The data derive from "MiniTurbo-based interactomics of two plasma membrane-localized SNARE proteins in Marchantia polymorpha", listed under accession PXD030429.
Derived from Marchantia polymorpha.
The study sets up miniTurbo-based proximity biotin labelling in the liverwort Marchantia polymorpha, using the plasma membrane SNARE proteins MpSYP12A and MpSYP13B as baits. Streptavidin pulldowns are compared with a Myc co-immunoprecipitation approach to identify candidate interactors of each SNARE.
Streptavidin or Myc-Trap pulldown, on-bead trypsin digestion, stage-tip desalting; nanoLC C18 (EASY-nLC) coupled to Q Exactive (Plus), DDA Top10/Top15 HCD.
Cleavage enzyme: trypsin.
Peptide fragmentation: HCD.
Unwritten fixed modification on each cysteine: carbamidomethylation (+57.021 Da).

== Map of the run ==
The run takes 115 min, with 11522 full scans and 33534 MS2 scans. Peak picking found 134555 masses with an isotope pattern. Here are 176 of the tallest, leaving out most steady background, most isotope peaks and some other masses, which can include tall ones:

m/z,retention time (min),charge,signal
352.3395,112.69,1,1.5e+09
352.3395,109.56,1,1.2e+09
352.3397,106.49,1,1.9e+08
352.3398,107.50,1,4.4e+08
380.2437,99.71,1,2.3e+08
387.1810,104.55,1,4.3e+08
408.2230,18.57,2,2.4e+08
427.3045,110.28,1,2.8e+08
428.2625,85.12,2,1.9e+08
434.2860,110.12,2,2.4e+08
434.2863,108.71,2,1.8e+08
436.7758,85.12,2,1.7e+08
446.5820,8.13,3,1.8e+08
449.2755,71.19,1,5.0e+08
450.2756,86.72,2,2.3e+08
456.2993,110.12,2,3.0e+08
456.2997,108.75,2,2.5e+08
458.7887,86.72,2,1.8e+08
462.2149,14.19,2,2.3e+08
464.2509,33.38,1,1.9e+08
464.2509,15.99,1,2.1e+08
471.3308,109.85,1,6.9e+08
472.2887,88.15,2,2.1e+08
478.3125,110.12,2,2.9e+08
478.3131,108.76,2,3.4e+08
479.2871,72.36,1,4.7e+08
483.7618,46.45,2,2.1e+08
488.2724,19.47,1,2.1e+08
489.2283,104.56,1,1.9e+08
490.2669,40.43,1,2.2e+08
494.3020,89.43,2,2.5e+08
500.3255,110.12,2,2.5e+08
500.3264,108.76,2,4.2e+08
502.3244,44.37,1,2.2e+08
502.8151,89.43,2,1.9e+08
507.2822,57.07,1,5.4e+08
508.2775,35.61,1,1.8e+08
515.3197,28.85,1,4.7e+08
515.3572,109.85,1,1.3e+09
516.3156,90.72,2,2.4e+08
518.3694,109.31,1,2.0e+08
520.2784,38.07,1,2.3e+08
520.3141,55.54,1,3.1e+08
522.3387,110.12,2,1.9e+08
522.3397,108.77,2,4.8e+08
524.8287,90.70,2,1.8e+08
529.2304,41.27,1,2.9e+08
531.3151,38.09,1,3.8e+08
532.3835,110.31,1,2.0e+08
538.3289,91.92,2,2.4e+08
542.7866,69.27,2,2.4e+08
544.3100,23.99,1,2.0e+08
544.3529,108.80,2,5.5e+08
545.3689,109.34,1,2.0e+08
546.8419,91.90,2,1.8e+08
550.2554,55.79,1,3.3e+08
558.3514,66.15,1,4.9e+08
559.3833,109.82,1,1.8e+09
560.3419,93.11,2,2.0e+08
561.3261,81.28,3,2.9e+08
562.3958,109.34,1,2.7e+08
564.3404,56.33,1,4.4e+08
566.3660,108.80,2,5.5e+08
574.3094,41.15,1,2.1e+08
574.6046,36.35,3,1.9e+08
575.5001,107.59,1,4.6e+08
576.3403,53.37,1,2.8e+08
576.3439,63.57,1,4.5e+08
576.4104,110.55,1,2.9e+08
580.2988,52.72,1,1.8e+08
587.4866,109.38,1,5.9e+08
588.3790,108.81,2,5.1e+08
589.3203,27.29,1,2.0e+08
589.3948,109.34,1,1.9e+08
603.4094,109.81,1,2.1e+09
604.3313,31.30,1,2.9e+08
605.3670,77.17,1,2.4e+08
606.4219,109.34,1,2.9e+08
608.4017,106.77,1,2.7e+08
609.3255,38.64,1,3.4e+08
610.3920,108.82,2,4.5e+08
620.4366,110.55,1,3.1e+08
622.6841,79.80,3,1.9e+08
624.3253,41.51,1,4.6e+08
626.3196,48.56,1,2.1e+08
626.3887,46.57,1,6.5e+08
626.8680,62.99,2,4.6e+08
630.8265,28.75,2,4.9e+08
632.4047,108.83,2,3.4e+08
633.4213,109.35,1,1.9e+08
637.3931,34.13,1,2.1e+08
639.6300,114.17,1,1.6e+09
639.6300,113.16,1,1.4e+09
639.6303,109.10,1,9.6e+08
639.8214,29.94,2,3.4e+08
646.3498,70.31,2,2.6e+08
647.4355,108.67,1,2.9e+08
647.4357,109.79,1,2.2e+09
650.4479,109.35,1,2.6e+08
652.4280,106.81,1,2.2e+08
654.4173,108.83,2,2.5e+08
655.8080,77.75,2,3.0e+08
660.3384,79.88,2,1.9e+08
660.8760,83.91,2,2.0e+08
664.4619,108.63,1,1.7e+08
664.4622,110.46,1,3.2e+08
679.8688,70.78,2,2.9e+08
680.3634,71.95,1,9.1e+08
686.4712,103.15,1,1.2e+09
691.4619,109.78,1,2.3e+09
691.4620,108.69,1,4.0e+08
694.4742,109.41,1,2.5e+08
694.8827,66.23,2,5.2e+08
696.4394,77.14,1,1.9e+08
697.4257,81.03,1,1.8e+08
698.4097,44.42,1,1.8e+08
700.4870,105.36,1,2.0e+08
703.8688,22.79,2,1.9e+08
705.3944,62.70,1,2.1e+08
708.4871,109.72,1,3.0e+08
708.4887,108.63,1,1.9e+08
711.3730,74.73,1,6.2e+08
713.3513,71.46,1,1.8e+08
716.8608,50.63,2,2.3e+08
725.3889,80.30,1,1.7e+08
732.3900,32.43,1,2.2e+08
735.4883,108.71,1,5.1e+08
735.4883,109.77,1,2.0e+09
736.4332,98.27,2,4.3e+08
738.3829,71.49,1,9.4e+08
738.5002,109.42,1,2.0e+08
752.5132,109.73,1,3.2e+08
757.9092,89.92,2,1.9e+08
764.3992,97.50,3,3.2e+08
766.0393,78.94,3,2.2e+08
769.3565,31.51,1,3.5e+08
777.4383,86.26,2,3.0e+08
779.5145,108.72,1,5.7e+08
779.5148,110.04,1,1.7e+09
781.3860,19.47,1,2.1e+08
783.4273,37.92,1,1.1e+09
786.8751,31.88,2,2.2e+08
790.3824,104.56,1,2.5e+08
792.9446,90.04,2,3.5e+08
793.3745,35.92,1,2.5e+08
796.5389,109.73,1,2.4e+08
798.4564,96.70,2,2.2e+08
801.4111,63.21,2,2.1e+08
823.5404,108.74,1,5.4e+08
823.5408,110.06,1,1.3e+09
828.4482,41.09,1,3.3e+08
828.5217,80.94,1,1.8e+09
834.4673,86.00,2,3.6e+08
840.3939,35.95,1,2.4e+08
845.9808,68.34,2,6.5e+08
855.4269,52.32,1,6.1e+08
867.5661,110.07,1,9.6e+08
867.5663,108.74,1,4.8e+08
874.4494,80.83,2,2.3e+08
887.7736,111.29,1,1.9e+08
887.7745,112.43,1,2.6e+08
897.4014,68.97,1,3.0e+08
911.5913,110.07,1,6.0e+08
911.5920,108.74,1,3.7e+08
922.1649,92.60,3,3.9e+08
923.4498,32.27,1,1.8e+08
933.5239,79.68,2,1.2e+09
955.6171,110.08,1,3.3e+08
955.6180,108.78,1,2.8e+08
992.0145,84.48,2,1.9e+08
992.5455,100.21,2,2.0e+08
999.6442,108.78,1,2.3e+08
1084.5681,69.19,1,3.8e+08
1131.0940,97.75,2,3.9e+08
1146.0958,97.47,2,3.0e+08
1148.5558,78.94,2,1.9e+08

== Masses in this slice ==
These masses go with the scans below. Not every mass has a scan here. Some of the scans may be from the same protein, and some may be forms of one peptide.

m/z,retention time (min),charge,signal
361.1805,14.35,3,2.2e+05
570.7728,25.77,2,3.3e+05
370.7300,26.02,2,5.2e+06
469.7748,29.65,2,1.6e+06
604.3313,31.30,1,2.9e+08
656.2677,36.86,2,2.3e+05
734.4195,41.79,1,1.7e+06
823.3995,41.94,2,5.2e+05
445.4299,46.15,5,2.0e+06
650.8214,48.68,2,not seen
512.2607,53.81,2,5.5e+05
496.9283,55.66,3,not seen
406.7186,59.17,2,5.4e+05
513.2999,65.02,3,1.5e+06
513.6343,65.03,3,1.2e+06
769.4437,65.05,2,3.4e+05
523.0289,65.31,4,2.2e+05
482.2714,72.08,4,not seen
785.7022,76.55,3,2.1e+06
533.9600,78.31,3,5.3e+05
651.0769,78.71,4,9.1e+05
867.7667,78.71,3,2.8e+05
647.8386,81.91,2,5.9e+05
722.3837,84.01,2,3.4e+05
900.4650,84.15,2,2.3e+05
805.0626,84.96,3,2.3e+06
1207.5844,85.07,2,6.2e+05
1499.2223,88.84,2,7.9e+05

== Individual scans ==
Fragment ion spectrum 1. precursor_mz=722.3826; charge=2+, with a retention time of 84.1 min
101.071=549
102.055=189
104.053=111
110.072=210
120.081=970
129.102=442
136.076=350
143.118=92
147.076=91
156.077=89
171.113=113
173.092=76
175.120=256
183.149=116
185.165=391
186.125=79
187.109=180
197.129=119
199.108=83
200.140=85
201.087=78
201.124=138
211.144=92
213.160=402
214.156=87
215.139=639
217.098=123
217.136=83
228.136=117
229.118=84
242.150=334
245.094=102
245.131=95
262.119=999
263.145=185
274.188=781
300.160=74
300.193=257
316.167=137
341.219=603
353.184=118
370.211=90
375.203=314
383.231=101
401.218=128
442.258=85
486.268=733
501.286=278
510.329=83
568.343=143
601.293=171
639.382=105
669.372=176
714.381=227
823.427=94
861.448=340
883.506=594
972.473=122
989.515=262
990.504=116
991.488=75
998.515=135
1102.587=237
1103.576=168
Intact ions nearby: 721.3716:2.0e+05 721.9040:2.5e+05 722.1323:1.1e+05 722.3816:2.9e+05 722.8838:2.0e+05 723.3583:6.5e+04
Suggested sequence: FNLADPFAGKPAPV - 0.99
From: SURP motif domain-containing protein (Mp_1g06200, A0AAF6AM29)
Peaks accounted for: 262.119: b2+, 120.081: imm. F, 215.139: y2+, 883.506: y9+, 375.203: b3+, 501.286: int PFAGK, 568.343: y6+, 316.167: int PFA, 197.129: y2-H2O+, 639.382: y7+, 245.094: b2-NH3+, 383.231: y4+, 442.258: y9++

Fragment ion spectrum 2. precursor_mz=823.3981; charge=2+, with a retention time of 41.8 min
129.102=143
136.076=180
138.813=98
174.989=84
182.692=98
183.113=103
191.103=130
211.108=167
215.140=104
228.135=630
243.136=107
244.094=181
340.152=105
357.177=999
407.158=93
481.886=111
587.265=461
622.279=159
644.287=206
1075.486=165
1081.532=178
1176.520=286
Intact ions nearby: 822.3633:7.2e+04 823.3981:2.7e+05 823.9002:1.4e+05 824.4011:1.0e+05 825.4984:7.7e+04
Suggested sequence: LNELTSTDKGPPDSTA - 0.90
From: SURP motif domain-containing protein (Mp_1g06200, A0AAF6AM29)
Peaks accounted for: 357.177: b3+, 228.135: b2+, 587.265: y6+, 1176.520: y12+, 644.287: y7+, 244.094: int NE, 211.108: b2-NH3+, 1075.486: y11+, 191.103: y2+, 340.152: b3-NH3+, 215.140: int LT

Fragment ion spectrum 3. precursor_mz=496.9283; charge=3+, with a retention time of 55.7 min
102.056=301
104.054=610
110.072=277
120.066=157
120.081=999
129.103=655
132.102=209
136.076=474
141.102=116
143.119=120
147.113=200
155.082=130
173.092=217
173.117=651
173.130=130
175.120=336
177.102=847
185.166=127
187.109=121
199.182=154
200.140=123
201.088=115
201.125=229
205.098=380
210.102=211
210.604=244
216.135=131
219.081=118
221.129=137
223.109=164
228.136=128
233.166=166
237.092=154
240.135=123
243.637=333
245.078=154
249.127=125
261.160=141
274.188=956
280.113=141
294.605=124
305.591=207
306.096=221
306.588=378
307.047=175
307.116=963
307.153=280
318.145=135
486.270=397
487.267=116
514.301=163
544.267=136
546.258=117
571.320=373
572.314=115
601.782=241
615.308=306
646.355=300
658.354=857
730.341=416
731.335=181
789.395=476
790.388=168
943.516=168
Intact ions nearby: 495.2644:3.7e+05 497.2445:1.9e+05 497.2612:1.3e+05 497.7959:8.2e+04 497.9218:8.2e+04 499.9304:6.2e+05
Suggested sequence: SKIPGYLDEPDVR - 0.99
From: Glucose-6-phosphate 1-dehydrogenase (Mp_7g18890, A0AAF6C188)
Peaks accounted for: 274.188: y2+, 136.076: imm. Y, 730.341: y6+, 486.270: y4+, 175.120: y1+, 243.637: y4++, 615.308: y5+, 102.056: imm. E, 646.355: b6+, 318.145: int PGY, 216.135: b2+, 546.258: int PGYLD

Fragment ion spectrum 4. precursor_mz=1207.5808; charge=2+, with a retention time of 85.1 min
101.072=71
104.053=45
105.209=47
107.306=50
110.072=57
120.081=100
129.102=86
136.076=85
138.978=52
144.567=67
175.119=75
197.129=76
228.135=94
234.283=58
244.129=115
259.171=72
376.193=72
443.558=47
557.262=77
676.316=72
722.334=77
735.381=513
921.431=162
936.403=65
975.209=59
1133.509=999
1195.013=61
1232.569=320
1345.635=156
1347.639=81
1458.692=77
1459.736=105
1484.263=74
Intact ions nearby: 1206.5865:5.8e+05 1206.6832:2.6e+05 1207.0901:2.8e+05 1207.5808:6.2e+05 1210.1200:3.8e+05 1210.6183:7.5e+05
Suggested sequence: FTSGTVETMLLVPDSESEISNR as its M+2 isotope - 0.90
From: SURP motif domain-containing protein (Mp_1g06200, A0AAF6AM29)
Peaks accounted for: 1133.509: y10+, 1232.569: y11+, 921.431: y8+, 1345.635: y12+, 120.081: imm. F, 722.334: b7+, 197.129: int VP, 175.119: y1+, 376.193: y3+, 936.403: b9-H2O+, 104.053: imm. M

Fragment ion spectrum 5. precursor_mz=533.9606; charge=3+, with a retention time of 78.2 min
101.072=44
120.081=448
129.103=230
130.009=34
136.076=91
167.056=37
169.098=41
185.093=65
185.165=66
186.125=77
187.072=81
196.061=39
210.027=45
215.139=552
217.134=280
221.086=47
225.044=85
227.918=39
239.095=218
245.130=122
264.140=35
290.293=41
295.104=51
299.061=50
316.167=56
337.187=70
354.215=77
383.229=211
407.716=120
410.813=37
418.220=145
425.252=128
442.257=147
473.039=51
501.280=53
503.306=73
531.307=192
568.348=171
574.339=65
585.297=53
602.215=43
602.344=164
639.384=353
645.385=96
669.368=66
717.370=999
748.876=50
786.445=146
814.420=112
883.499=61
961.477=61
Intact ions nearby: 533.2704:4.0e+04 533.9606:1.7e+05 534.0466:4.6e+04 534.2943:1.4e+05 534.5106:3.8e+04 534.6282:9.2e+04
Against scan 1, this peptide measures about 156.11 Da heavier. Recurring here: that scan's y2+, y4+, y6+, y7+, y9+ and y9++. Moved by the same mass: that scan's b2+ to 418.220 (b3+ here), b3+ to 531.307 (b4+ here).
Suggested sequence: RFNLADPFAGKPAPV - 0.99
From: SURP motif domain-containing protein (Mp_1g06200, A0AAF6AM29)
Peaks accounted for: 717.370: b6+, 215.139: y2+, 120.081: imm. F, 639.384: y7+, 217.134: int PF-CO, 383.229: y4+, 531.307: b4+, 568.348: y6+, 602.344: b5+, 442.257: y9++, 786.445: y8+, 418.220: b3+, 245.130: int PF, 407.716: b7++, 814.420: b7+, 187.072: int AD, 354.215: int AGKP, 186.125: int GK, 883.499: y9+, 961.477: b8+, 316.167: int PFA, 501.280: int PFAGK, 169.098: int PA

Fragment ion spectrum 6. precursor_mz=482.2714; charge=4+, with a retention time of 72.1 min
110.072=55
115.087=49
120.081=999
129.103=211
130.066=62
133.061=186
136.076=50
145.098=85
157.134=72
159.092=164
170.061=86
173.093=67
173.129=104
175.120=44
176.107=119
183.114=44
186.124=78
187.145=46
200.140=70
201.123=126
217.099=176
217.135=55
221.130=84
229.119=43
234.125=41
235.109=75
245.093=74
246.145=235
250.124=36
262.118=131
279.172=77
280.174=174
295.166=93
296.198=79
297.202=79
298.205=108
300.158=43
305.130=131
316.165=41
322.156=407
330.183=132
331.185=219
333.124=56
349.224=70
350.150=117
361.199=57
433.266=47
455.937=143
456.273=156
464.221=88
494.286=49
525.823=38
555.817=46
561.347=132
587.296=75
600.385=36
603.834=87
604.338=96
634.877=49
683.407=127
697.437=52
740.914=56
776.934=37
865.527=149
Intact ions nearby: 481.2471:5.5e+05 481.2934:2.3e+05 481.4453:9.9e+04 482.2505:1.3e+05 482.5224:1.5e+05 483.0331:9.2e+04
Against scan 1, this peptide measures about 482.31 Da heavier. Recurring here: scan 1's b2+. Moved by the same mass, divided by the ion's charge: scan 1's y2+ to 697.437 (y6+ here), y4+ to 865.527 (y8+ here), y9++ to 683.407 (y13++ here).
Suggested sequence: FNLADPFAGKPAPVTKPR - 0.99
From: SURP motif domain-containing protein (Mp_1g06200, A0AAF6AM29)
Peaks accounted for: 120.081: imm. F, 456.273: y13+++ isotope, 865.527: y8+, 455.937: y13+++, 561.347: y11++, 262.118: b2+, 683.407: y13++, 245.093: b2-NH3+, 349.224: y6++, 740.914: y14++, 697.437: y6+, 634.877: y12++, 494.286: y14+++, 433.266: y8++, 175.120: y1+, 300.158: int LAD, 316.165: int PFA, 234.125: a2+, 525.823: y10++, 600.385: y5+

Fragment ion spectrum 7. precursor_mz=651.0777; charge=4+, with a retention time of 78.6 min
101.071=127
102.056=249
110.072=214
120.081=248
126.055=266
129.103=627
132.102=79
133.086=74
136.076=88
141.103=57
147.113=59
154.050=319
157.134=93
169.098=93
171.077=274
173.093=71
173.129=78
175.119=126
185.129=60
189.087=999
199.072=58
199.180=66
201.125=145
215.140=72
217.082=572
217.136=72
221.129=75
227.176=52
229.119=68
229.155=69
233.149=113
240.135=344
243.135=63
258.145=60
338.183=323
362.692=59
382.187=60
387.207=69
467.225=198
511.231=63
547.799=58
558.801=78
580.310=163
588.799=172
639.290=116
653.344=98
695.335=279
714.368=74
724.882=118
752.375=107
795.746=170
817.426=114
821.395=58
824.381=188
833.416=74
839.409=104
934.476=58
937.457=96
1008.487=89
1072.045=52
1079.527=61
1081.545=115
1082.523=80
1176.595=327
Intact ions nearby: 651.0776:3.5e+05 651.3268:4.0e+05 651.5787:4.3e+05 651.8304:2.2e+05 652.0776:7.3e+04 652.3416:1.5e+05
Suggested sequence: SEPFHEQISIEKPAALEDLEYR - 0.99
From: LysM domain-containing protein (AXG93_4443s1020, A0A176VVJ9)
Peaks accounted for: 189.087: a2+, 217.082: b2+, 240.135: int PAA, 1176.595: y10+, 338.183: y2+, 695.335: y5+, 102.056: imm. E, 120.081: imm. F, 110.072: imm. H, 467.225: y3+, 824.381: y6+, 588.799: y10++, 795.746: y20+++, 580.310: y4+, 201.125: int IS, 101.071: imm. Q, 175.119: y1+, 639.290: int PFHEQ, 817.426: y14++, 752.375: int PFHEQI, 937.457: y7+, 169.098: int PA, 157.134: int AL-CO, 136.076: imm. Y, 173.129: int IS-CO, 714.368: y18+++, 215.140: int IE-CO, 229.119: int DL, 243.135: int IE, 511.231: int EPFH, 1079.527: y9+, 382.187: int PFH, 185.129: int AL, 258.145: int EK, 199.072: b2-H2O+, 141.103: int PA-CO

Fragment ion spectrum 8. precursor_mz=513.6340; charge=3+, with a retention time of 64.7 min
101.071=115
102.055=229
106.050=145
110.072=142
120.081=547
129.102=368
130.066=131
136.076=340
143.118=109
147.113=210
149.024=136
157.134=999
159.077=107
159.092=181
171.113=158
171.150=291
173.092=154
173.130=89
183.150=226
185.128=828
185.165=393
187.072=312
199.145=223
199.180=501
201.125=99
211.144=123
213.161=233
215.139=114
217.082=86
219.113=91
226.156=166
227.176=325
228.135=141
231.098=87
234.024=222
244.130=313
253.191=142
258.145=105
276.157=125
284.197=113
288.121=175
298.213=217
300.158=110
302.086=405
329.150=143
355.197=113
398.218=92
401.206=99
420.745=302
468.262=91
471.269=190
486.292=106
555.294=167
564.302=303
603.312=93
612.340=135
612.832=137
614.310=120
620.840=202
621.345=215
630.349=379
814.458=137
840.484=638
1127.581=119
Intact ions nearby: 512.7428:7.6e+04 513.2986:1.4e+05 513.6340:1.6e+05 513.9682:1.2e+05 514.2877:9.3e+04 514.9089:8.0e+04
Suggested sequence: ALILGETPLPKEEK as its M+1 isotope - 0.99
From: SURP motif domain-containing protein (Mp_1g06200, A0AAF6AM29)
Peaks accounted for: 157.134: a2+, 185.128: b2+, 840.484: y7+, 630.349: y5+, 129.102: y1-H2O+, 564.302: y10++, 420.745: y7++, 102.055: imm. E, 298.213: b3+, 621.345: y11++ isotope, 147.113: y1+, 620.840: y11++, 471.269: y8++, 288.121: int GET, 555.294: y10-H2O++, 612.340: y5-H2O+, 276.157: y2+, 355.197: int PKE, 284.197: int ILG, 300.158: int LGE, 258.145: y2-H2O+, 401.206: int LGET

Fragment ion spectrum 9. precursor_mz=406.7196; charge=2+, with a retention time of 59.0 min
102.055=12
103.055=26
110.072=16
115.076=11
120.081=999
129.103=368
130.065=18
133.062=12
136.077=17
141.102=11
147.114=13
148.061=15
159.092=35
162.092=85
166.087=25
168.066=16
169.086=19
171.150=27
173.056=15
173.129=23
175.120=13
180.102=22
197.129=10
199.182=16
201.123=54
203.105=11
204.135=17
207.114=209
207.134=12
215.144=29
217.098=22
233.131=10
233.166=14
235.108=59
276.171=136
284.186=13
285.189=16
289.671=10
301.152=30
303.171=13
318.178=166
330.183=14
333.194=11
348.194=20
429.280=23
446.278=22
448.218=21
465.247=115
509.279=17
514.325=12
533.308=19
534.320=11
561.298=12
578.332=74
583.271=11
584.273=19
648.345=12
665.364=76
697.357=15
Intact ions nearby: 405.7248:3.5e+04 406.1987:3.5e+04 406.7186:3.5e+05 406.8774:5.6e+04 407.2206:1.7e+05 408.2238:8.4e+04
Suggested sequence: no confident match

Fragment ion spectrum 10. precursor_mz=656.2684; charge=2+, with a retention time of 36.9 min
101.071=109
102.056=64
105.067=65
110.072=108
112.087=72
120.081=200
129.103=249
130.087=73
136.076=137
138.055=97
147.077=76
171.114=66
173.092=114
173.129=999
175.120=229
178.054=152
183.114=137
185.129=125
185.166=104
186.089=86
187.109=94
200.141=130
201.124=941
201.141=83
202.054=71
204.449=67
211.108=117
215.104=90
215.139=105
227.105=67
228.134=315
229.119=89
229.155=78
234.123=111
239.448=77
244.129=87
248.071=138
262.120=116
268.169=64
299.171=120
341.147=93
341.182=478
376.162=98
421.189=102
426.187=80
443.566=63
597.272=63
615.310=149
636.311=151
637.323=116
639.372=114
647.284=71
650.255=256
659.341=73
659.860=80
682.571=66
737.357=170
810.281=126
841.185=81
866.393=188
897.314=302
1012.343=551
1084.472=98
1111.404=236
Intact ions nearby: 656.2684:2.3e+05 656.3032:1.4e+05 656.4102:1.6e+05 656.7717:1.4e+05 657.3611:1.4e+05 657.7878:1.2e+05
Suggested sequence: SLVDSCGGDMDR - 0.99
From: Protein CHAPERONE-LIKE PROTEIN OF POR1, chloroplastic (AXG93_601s1090, A0A176WM43)
Peaks accounted for: 173.129: a2+, 201.124: b2+, 1012.343: y9+, 897.314: y8+, 650.255: y6+, 1111.404: y10+, 175.120: y1+, 183.114: b2-H2O+, 810.281: y7+, 421.189: y3+, 112.087: imm. R-NH3

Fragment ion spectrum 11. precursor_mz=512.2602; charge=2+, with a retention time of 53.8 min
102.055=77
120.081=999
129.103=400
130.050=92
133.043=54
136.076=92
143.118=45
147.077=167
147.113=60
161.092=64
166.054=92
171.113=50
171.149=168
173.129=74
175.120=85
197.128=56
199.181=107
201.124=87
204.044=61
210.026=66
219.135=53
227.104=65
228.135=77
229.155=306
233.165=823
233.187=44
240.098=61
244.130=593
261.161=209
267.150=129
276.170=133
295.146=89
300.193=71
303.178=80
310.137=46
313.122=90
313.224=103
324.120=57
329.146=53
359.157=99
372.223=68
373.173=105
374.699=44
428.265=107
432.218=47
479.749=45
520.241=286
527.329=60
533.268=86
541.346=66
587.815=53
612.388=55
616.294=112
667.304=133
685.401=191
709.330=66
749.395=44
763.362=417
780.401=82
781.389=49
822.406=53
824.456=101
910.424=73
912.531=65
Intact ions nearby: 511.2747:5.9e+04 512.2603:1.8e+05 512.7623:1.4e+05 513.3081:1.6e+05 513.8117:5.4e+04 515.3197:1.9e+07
Suggested sequence: LFFKEDPQ - 0.99
From: SURP motif domain-containing protein (Mp_1g06200, A0AAF6AM29)
Peaks accounted for: 120.081: imm. F, 233.165: a2+, 244.130: y2+, 763.362: y6+, 520.241: int FKED, 261.161: b2+, 147.077: y1+, 276.170: int FK, 267.150: int FF-CO, 616.294: y5+, 373.173: int KED, 359.157: y3+, 130.050: y1-NH3+, 295.146: int FF, 780.401: b6+, 102.055: imm. E, 910.424: y7+, 227.104: y2-NH3+

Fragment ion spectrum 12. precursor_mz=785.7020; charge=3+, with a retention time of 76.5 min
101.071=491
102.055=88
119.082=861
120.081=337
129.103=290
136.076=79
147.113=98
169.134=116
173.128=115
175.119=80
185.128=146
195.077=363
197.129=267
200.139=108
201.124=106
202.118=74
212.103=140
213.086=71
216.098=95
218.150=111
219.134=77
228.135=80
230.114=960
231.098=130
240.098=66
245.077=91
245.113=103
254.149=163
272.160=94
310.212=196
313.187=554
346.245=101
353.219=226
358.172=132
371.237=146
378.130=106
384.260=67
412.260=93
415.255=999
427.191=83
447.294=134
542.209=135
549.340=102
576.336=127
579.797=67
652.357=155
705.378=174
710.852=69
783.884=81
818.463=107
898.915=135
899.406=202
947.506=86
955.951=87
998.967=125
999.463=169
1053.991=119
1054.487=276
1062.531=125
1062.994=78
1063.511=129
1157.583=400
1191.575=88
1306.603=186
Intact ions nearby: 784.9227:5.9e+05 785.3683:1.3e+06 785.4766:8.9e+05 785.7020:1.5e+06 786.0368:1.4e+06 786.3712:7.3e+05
Suggested sequence: TQQSIDDFLDEDELEETKAK as its M+1 isotope - 0.99
From: SURP motif domain-containing protein (Mp_1g06200, A0AAF6AM29)
Peaks accounted for: 230.114: b2+, 101.071: imm. Q, 120.081: imm. F, 129.103: y1-H2O+, 1054.487: y18-NH3++, 1306.603: y11+, 705.378: y6+, 999.463: y17++ isotope, 212.103: b2-H2O+, 898.915: y15++, 447.294: y4+, 358.172: b3+, 576.336: y5+, 1062.531: y9+, 998.967: y17++, 1053.991: y18-H2O++, 218.150: y2+, 200.139: y2-H2O+, 818.463: y7+, 378.130: int DDF, 201.124: y2-NH3+, 346.245: y3+, 147.113: y1+, 102.055: imm. E, 1191.575: y10+, 947.506: y8+, 427.191: b4-H2O+, 783.884: y13++, 1062.994: y18++, 202.118: a2+, 213.086: b2-NH3+

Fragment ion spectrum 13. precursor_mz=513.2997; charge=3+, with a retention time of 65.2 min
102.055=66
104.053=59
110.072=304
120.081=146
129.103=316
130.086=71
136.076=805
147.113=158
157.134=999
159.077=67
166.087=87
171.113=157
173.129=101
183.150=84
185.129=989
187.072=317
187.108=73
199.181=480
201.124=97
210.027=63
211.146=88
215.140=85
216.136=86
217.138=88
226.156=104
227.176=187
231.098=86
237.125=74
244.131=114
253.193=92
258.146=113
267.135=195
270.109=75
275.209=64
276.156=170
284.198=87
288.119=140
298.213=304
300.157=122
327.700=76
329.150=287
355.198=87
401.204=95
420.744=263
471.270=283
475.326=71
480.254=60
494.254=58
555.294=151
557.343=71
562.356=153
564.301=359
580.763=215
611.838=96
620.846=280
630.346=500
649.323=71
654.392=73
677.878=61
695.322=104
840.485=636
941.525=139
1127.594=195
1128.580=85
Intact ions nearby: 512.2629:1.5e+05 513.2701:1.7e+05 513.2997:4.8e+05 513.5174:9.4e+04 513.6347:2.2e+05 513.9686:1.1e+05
Suggested sequence: ALILGETPLPKEEK - 0.99
From: SURP motif domain-containing protein (Mp_1g06200, A0AAF6AM29)
Peaks accounted for: 157.134: a2+, 185.129: b2+, 840.485: y7+, 630.346: y5+, 199.181: int LI-CO, 564.301: y10++, 187.072: int GE, 129.103: y1-H2O+, 298.213: b3+, 471.270: y8++, 620.846: y11++, 420.744: y7++, 1127.594: y10+, 227.176: int LI, 276.156: y2+, 147.113: y1+, 171.113: int LG, 555.294: y10-H2O++, 288.119: int GET, 941.525: y8+, 300.157: int LGE, 258.146: y2-H2O+, 226.156: int PK, 611.838: y11-H2O++, 401.204: int LGET, 211.146: int PL, 355.198: int PKE, 284.198: int ILG, 231.098: int ET, 183.150: int PL-CO, 270.109: int GET-H2O, 130.086: y1-NH3+, 159.077: int GE-CO, 102.055: imm. E

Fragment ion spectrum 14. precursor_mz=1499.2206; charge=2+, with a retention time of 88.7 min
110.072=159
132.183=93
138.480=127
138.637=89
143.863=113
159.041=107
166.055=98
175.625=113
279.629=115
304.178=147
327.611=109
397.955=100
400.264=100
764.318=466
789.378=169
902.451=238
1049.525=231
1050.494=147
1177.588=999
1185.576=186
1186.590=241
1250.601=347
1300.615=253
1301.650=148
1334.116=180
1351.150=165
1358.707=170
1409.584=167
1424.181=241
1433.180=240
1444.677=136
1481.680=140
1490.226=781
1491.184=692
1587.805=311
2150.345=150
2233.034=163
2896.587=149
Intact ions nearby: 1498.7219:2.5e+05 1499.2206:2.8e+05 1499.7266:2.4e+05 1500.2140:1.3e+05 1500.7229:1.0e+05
Suggested sequence: unknown

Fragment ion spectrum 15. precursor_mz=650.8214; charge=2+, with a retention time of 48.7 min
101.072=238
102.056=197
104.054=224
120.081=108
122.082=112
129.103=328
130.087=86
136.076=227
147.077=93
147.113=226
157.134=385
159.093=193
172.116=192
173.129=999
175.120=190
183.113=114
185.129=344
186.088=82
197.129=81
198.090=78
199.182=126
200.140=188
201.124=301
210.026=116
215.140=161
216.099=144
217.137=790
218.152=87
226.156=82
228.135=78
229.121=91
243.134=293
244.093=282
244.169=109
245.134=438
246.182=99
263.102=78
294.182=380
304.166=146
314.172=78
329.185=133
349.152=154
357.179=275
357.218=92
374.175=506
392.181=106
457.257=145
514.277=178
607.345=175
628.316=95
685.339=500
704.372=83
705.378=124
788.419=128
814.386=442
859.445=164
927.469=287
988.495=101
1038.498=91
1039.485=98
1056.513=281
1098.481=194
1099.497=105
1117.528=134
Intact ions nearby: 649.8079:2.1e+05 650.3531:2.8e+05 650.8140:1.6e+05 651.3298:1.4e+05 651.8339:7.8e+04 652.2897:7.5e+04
Suggested sequence: MLELEGNGPANR - 0.99
From: Glucose-6-phosphate 1-dehydrogenase (Mp_7g18890, A0AAF6C188)
Peaks accounted for: 217.137: a2+, 374.175: b3+, 685.339: y7+, 814.386: y8+, 245.134: b2+, 927.469: y9+, 1056.513: y10+, 104.054: imm. M, 102.056: imm. E, 175.120: y1+, 514.277: y5+, 457.257: y4+, 1039.485: y10-NH3+, 628.316: y6+, 1038.498: y10-H2O+

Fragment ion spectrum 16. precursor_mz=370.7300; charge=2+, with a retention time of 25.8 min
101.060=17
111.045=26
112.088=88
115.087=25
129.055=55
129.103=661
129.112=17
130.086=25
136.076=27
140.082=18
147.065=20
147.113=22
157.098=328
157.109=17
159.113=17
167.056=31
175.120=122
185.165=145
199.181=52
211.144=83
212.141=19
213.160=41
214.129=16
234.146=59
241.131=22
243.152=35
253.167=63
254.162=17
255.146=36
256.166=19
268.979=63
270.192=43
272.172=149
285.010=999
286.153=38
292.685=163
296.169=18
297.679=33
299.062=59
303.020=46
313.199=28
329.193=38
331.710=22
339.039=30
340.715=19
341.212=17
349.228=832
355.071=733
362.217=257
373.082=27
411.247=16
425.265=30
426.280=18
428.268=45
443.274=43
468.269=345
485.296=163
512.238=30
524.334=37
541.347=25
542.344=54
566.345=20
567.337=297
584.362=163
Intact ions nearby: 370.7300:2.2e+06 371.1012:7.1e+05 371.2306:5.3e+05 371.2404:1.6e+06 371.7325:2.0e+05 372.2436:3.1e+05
Suggested sequence: GRVVGPR - 0.55 or other - 0.45
From: SURP motif domain-containing protein (Mp_1g06200, A0AAF6AM29), if the peptide is right
Peaks accounted for: 362.217: p-NH3++, 272.172: y2+, 175.120: y1+, 112.088: imm. R-NH3, 428.268: y4+, 329.193: y3+, 255.146: y2-NH3+, 313.199: b3+, 566.345: b6+, 296.169: b3-NH3+, 254.162: y2-H2O+, 129.112: imm. R, 157.109: y1-H2O+, 214.129: b2+

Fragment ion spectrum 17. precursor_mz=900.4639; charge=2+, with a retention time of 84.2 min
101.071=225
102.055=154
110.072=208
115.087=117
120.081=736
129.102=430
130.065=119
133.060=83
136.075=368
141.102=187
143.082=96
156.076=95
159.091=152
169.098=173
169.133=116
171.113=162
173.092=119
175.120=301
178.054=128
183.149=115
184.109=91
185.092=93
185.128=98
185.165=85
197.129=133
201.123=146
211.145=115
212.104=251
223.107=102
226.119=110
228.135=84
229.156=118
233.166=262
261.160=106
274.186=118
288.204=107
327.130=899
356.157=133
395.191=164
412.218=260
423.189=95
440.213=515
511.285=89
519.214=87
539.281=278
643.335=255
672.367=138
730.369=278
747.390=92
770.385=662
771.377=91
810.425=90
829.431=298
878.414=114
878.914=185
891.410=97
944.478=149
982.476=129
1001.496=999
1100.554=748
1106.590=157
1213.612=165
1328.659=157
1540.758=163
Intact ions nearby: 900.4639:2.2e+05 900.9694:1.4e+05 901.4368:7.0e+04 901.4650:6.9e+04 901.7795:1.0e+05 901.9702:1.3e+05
Suggested sequence: FLPNDIVGDVSPEELR - 0.99
From: C3H1-type domain-containing protein (AXG93_620s1150, A0A176VQR0)
Peaks accounted for: 1001.496: y9+, 327.130: int PND, 1100.554: y10+, 120.081: imm. F, 770.385: y14++, 440.213: int LPND, 175.120: y1+, 829.431: y7+, 539.281: int PNDIV, 730.369: y6+, 233.166: a2+, 643.335: y5+, 1328.659: y12+, 102.055: imm. E, 944.478: y8+, 288.204: y2+, 261.160: b2+

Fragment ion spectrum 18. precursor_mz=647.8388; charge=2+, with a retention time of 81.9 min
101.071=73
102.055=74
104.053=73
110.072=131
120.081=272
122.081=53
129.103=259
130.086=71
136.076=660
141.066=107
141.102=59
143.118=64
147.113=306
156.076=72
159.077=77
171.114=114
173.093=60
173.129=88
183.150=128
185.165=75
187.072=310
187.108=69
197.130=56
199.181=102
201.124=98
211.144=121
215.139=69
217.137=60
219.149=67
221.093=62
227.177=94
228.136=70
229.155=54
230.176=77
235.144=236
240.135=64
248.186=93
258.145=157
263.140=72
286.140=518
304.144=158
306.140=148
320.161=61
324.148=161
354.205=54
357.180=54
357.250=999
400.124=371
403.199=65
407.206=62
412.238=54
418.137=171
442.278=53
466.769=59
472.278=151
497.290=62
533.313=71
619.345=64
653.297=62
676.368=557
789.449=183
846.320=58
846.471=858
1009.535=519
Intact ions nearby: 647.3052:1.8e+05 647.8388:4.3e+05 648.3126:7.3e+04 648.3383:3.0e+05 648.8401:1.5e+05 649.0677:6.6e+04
Suggested sequence: ADVYGLGFDPLK - 0.99
From: SURP motif domain-containing protein (Mp_1g06200, A0AAF6AM29)
Peaks accounted for: 357.250: y3+, 846.471: y8+, 136.076: imm. Y, 676.368: y6+, 1009.535: y9+, 286.140: b3+, 187.072: b2+, 147.113: y1+, 120.081: imm. F, 129.103: y1-H2O+, 235.144: int VY-CO, 789.449: y7+, 258.145: a3+, 472.278: y4+, 183.150: int PL-CO, 211.144: int PL, 171.114: int GL, 159.077: a2+, 263.140: int VY, 130.086: y1-NH3+, 228.136: int GLG, 143.118: int GL-CO, 619.345: y5+, 221.093: int YG, 320.161: int VYG

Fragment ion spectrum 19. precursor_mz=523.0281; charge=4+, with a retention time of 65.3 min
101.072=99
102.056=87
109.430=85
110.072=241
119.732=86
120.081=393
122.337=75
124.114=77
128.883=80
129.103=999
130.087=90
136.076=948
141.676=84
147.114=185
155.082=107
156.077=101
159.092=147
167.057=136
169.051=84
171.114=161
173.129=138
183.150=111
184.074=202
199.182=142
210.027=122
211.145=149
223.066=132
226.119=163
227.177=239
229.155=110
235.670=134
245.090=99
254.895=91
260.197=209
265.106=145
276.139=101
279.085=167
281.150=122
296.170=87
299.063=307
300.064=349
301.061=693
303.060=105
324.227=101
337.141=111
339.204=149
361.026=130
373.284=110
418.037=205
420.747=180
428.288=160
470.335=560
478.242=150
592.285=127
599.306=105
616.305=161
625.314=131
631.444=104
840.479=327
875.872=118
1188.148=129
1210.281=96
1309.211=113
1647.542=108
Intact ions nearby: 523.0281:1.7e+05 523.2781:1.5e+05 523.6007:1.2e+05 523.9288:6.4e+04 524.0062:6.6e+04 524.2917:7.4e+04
Suggested sequence: GRTYNDDSLKVPGTDPLLK - 0.90
From: START domain-containing protein (Mp_1g00880, A0AAF6AK39)
Peaks accounted for: 129.103: y1-H2O+, 136.076: imm. Y, 470.335: y4+, 840.479: y8+, 260.197: y2+, 147.114: y1+, 420.747: y8++, 616.305: b11-H2O++, 428.288: int SLKV, 478.242: b4+, 235.670: y4++, 625.314: b11++, 592.285: b5+, 373.284: y3+, 324.227: int PLL, 130.087: y1-NH3+

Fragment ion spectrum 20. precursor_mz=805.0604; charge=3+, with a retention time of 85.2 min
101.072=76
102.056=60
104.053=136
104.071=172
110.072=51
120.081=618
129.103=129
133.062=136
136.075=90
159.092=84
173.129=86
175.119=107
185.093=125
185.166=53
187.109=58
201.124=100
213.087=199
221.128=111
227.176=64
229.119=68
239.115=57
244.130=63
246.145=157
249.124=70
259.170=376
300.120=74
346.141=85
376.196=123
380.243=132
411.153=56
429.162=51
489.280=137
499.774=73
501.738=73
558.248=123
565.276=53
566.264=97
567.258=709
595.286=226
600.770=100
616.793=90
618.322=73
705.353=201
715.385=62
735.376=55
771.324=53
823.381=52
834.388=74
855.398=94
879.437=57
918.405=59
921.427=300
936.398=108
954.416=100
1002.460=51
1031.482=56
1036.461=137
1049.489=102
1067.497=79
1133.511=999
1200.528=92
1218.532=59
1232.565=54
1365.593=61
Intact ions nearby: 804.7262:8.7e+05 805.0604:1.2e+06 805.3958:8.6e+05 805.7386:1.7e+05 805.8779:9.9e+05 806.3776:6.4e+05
Suggested sequence: FTSGTVETMLLVPDSESEISNR as its M+1 isotope - 0.99
From: SURP motif domain-containing protein (Mp_1g06200, A0AAF6AM29)
Peaks accounted for: 1133.511: y10+, 567.258: y10++, 120.081: imm. F, 921.427: y8+, 705.353: y6+, 213.087: int PD, 489.280: y4+, 1036.461: y9+, 104.053: imm. M, 185.093: int PD-CO, 376.196: y3+, 558.248: y10-H2O++, 221.128: a2+, 175.119: y1+, 1049.489: b10-H2O+, 954.416: b9+, 201.124: int TV, 616.793: y11++, 173.129: int TV-CO, 1067.497: b10+, 834.388: y7+, 300.120: int PDS, 618.322: y5+, 249.124: b2+, 229.119: int VE, 227.176: int LL, 102.056: imm. E, 1232.565: y11+, 823.381: b8+, 429.162: int PDSE

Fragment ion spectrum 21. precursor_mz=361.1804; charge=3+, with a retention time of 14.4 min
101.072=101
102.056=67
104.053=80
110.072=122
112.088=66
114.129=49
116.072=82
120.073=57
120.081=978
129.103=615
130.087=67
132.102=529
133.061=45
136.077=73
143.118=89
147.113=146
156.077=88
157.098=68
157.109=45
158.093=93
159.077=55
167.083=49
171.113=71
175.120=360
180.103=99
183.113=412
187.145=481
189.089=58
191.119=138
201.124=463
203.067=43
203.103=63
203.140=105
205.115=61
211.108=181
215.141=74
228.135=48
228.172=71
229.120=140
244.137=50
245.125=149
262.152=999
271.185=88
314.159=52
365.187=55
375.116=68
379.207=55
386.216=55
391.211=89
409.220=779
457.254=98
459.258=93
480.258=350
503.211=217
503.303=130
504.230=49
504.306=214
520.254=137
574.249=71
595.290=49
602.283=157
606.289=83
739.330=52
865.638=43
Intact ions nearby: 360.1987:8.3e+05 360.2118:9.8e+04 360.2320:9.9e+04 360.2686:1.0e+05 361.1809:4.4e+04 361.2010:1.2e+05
Suggested sequence: VKDSGDAFSR - 0.98
From: SURP motif domain-containing protein (Mp_1g06200, A0AAF6AM29)
Peaks accounted for: 262.152: y2+, 120.081: imm. F, 409.220: y3+, 175.120: y1+, 480.258: y4+, 602.283: b6+, 245.125: y2-NH3+, 158.093: y1-NH3+, 391.211: y3-H2O+, 228.172: b2+, 375.116: int DSGD, 112.088: imm. R-NH3, 205.115: y3++, 739.330: y7+, 244.137: y2-H2O+, 595.290: y5+, 157.109: y1-H2O+

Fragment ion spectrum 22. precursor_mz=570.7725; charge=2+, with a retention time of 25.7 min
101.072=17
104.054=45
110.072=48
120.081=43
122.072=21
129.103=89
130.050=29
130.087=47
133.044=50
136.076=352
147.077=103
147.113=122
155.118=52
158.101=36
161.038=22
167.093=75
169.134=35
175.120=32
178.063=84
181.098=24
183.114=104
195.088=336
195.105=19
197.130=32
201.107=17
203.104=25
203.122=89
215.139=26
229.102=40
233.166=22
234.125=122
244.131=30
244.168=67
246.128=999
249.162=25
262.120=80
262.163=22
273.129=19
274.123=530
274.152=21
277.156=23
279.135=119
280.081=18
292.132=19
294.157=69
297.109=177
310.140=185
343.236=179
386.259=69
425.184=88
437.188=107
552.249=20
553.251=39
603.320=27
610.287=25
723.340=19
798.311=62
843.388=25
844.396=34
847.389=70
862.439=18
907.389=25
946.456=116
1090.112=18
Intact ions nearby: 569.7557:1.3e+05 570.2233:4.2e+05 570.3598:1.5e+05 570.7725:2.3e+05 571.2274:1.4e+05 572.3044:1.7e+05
Suggested sequence: GHVEDMEPVK - 0.99
From: SURP motif domain-containing protein (Mp_1g06200, A0AAF6AM29)
Peaks accounted for: 195.088: b2+, 343.236: y3+, 147.113: y1+, 946.456: y8+, 129.103: y1-H2O+, 167.093: a2+, 847.389: y7+, 294.157: b3+, 798.311: b7+, 110.072: imm. H, 130.087: y1-NH3+, 104.054: imm. M, 603.320: y5+

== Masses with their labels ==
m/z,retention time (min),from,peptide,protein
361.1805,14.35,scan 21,VKDSGDAFSR,SURP motif domain-containing protein (A0AAF6AM29)
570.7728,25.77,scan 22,GHVEDMEPVK,SURP motif domain-containing protein (A0AAF6AM29)
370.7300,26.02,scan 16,GRVVGPR (uncertain),"SURP motif domain-containing protein (A0AAF6AM29), if the peptide is right"
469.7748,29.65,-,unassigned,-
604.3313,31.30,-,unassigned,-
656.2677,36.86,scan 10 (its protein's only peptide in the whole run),SLVDSCGGDMDR,"Protein CHAPERONE-LIKE PROTEIN OF POR1, chloroplastic (A0A176WM43) (rests on one peptide)"
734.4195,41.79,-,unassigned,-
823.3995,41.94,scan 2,LNELTSTDKGPPDSTA,SURP motif domain-containing protein (A0AAF6AM29)
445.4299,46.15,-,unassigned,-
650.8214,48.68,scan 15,MLELEGNGPANR,Glucose-6-phosphate 1-dehydrogenase (A0AAF6C188)
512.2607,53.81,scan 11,LFFKEDPQ,SURP motif domain-containing protein (A0AAF6AM29)
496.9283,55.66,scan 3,SKIPGYLDEPDVR,Glucose-6-phosphate 1-dehydrogenase (A0AAF6C188)
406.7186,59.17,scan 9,unassigned,-
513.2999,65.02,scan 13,ALILGETPLPKEEK,SURP motif domain-containing protein (A0AAF6AM29)
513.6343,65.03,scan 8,ALILGETPLPKEEK as its M+1 isotope,SURP motif domain-containing protein (A0AAF6AM29)
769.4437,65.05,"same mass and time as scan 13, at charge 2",ALILGETPLPKEEK,SURP motif domain-containing protein (A0AAF6AM29)
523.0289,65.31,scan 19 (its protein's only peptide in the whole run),GRTYNDDSLKVPGTDPLLK,START domain-containing protein (A0AAF6AK39) (rests on one peptide)
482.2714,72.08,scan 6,FNLADPFAGKPAPVTKPR,SURP motif domain-containing protein (A0AAF6AM29)
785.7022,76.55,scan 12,TQQSIDDFLDEDELEETKAK as its M+1 isotope,SURP motif domain-containing protein (A0AAF6AM29)
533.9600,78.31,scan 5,RFNLADPFAGKPAPV,SURP motif domain-containing protein (A0AAF6AM29)
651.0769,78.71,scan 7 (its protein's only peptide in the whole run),SEPFHEQISIEKPAALEDLEYR,LysM domain-containing protein (A0A176VVJ9) (rests on one peptide)
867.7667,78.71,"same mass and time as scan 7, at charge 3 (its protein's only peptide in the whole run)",SEPFHEQISIEKPAALEDLEYR,LysM domain-containing protein (A0A176VVJ9) (rests on one peptide)
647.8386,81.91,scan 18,ADVYGLGFDPLK,SURP motif domain-containing protein (A0AAF6AM29)
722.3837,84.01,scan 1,FNLADPFAGKPAPV,SURP motif domain-containing protein (A0AAF6AM29)
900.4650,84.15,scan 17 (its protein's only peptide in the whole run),FLPNDIVGDVSPEELR,C3H1-type domain-containing protein (A0A176VQR0) (rests on one peptide)
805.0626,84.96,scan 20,FTSGTVETMLLVPDSESEISNR as its M+1 isotope,SURP motif domain-containing protein (A0AAF6AM29)
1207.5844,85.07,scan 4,FTSGTVETMLLVPDSESEISNR as its M+2 isotope,SURP motif domain-containing protein (A0AAF6AM29)
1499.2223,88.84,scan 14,unassigned,-

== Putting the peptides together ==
- Scans 1, 2, 4, 5, 6, 8, 11, 12, 13, 18, 20, 21 and 22: 11 peptides of SURP motif domain-containing protein (Mp_1g06200, A0AAF6AM29). These scans cover residues 93-112, 255-266, 291-300, 493-506, 532-539, 612-633, 659-677, 719-728 and 893-908 of its 1046 residues. Scan 16 may belong here too.
- Scans 3 and 15: 2 peptides of Glucose-6-phosphate 1-dehydrogenase (Mp_7g18890, A0AAF6C188). These scans cover residues 267-278 and 462-474 of its 656 residues.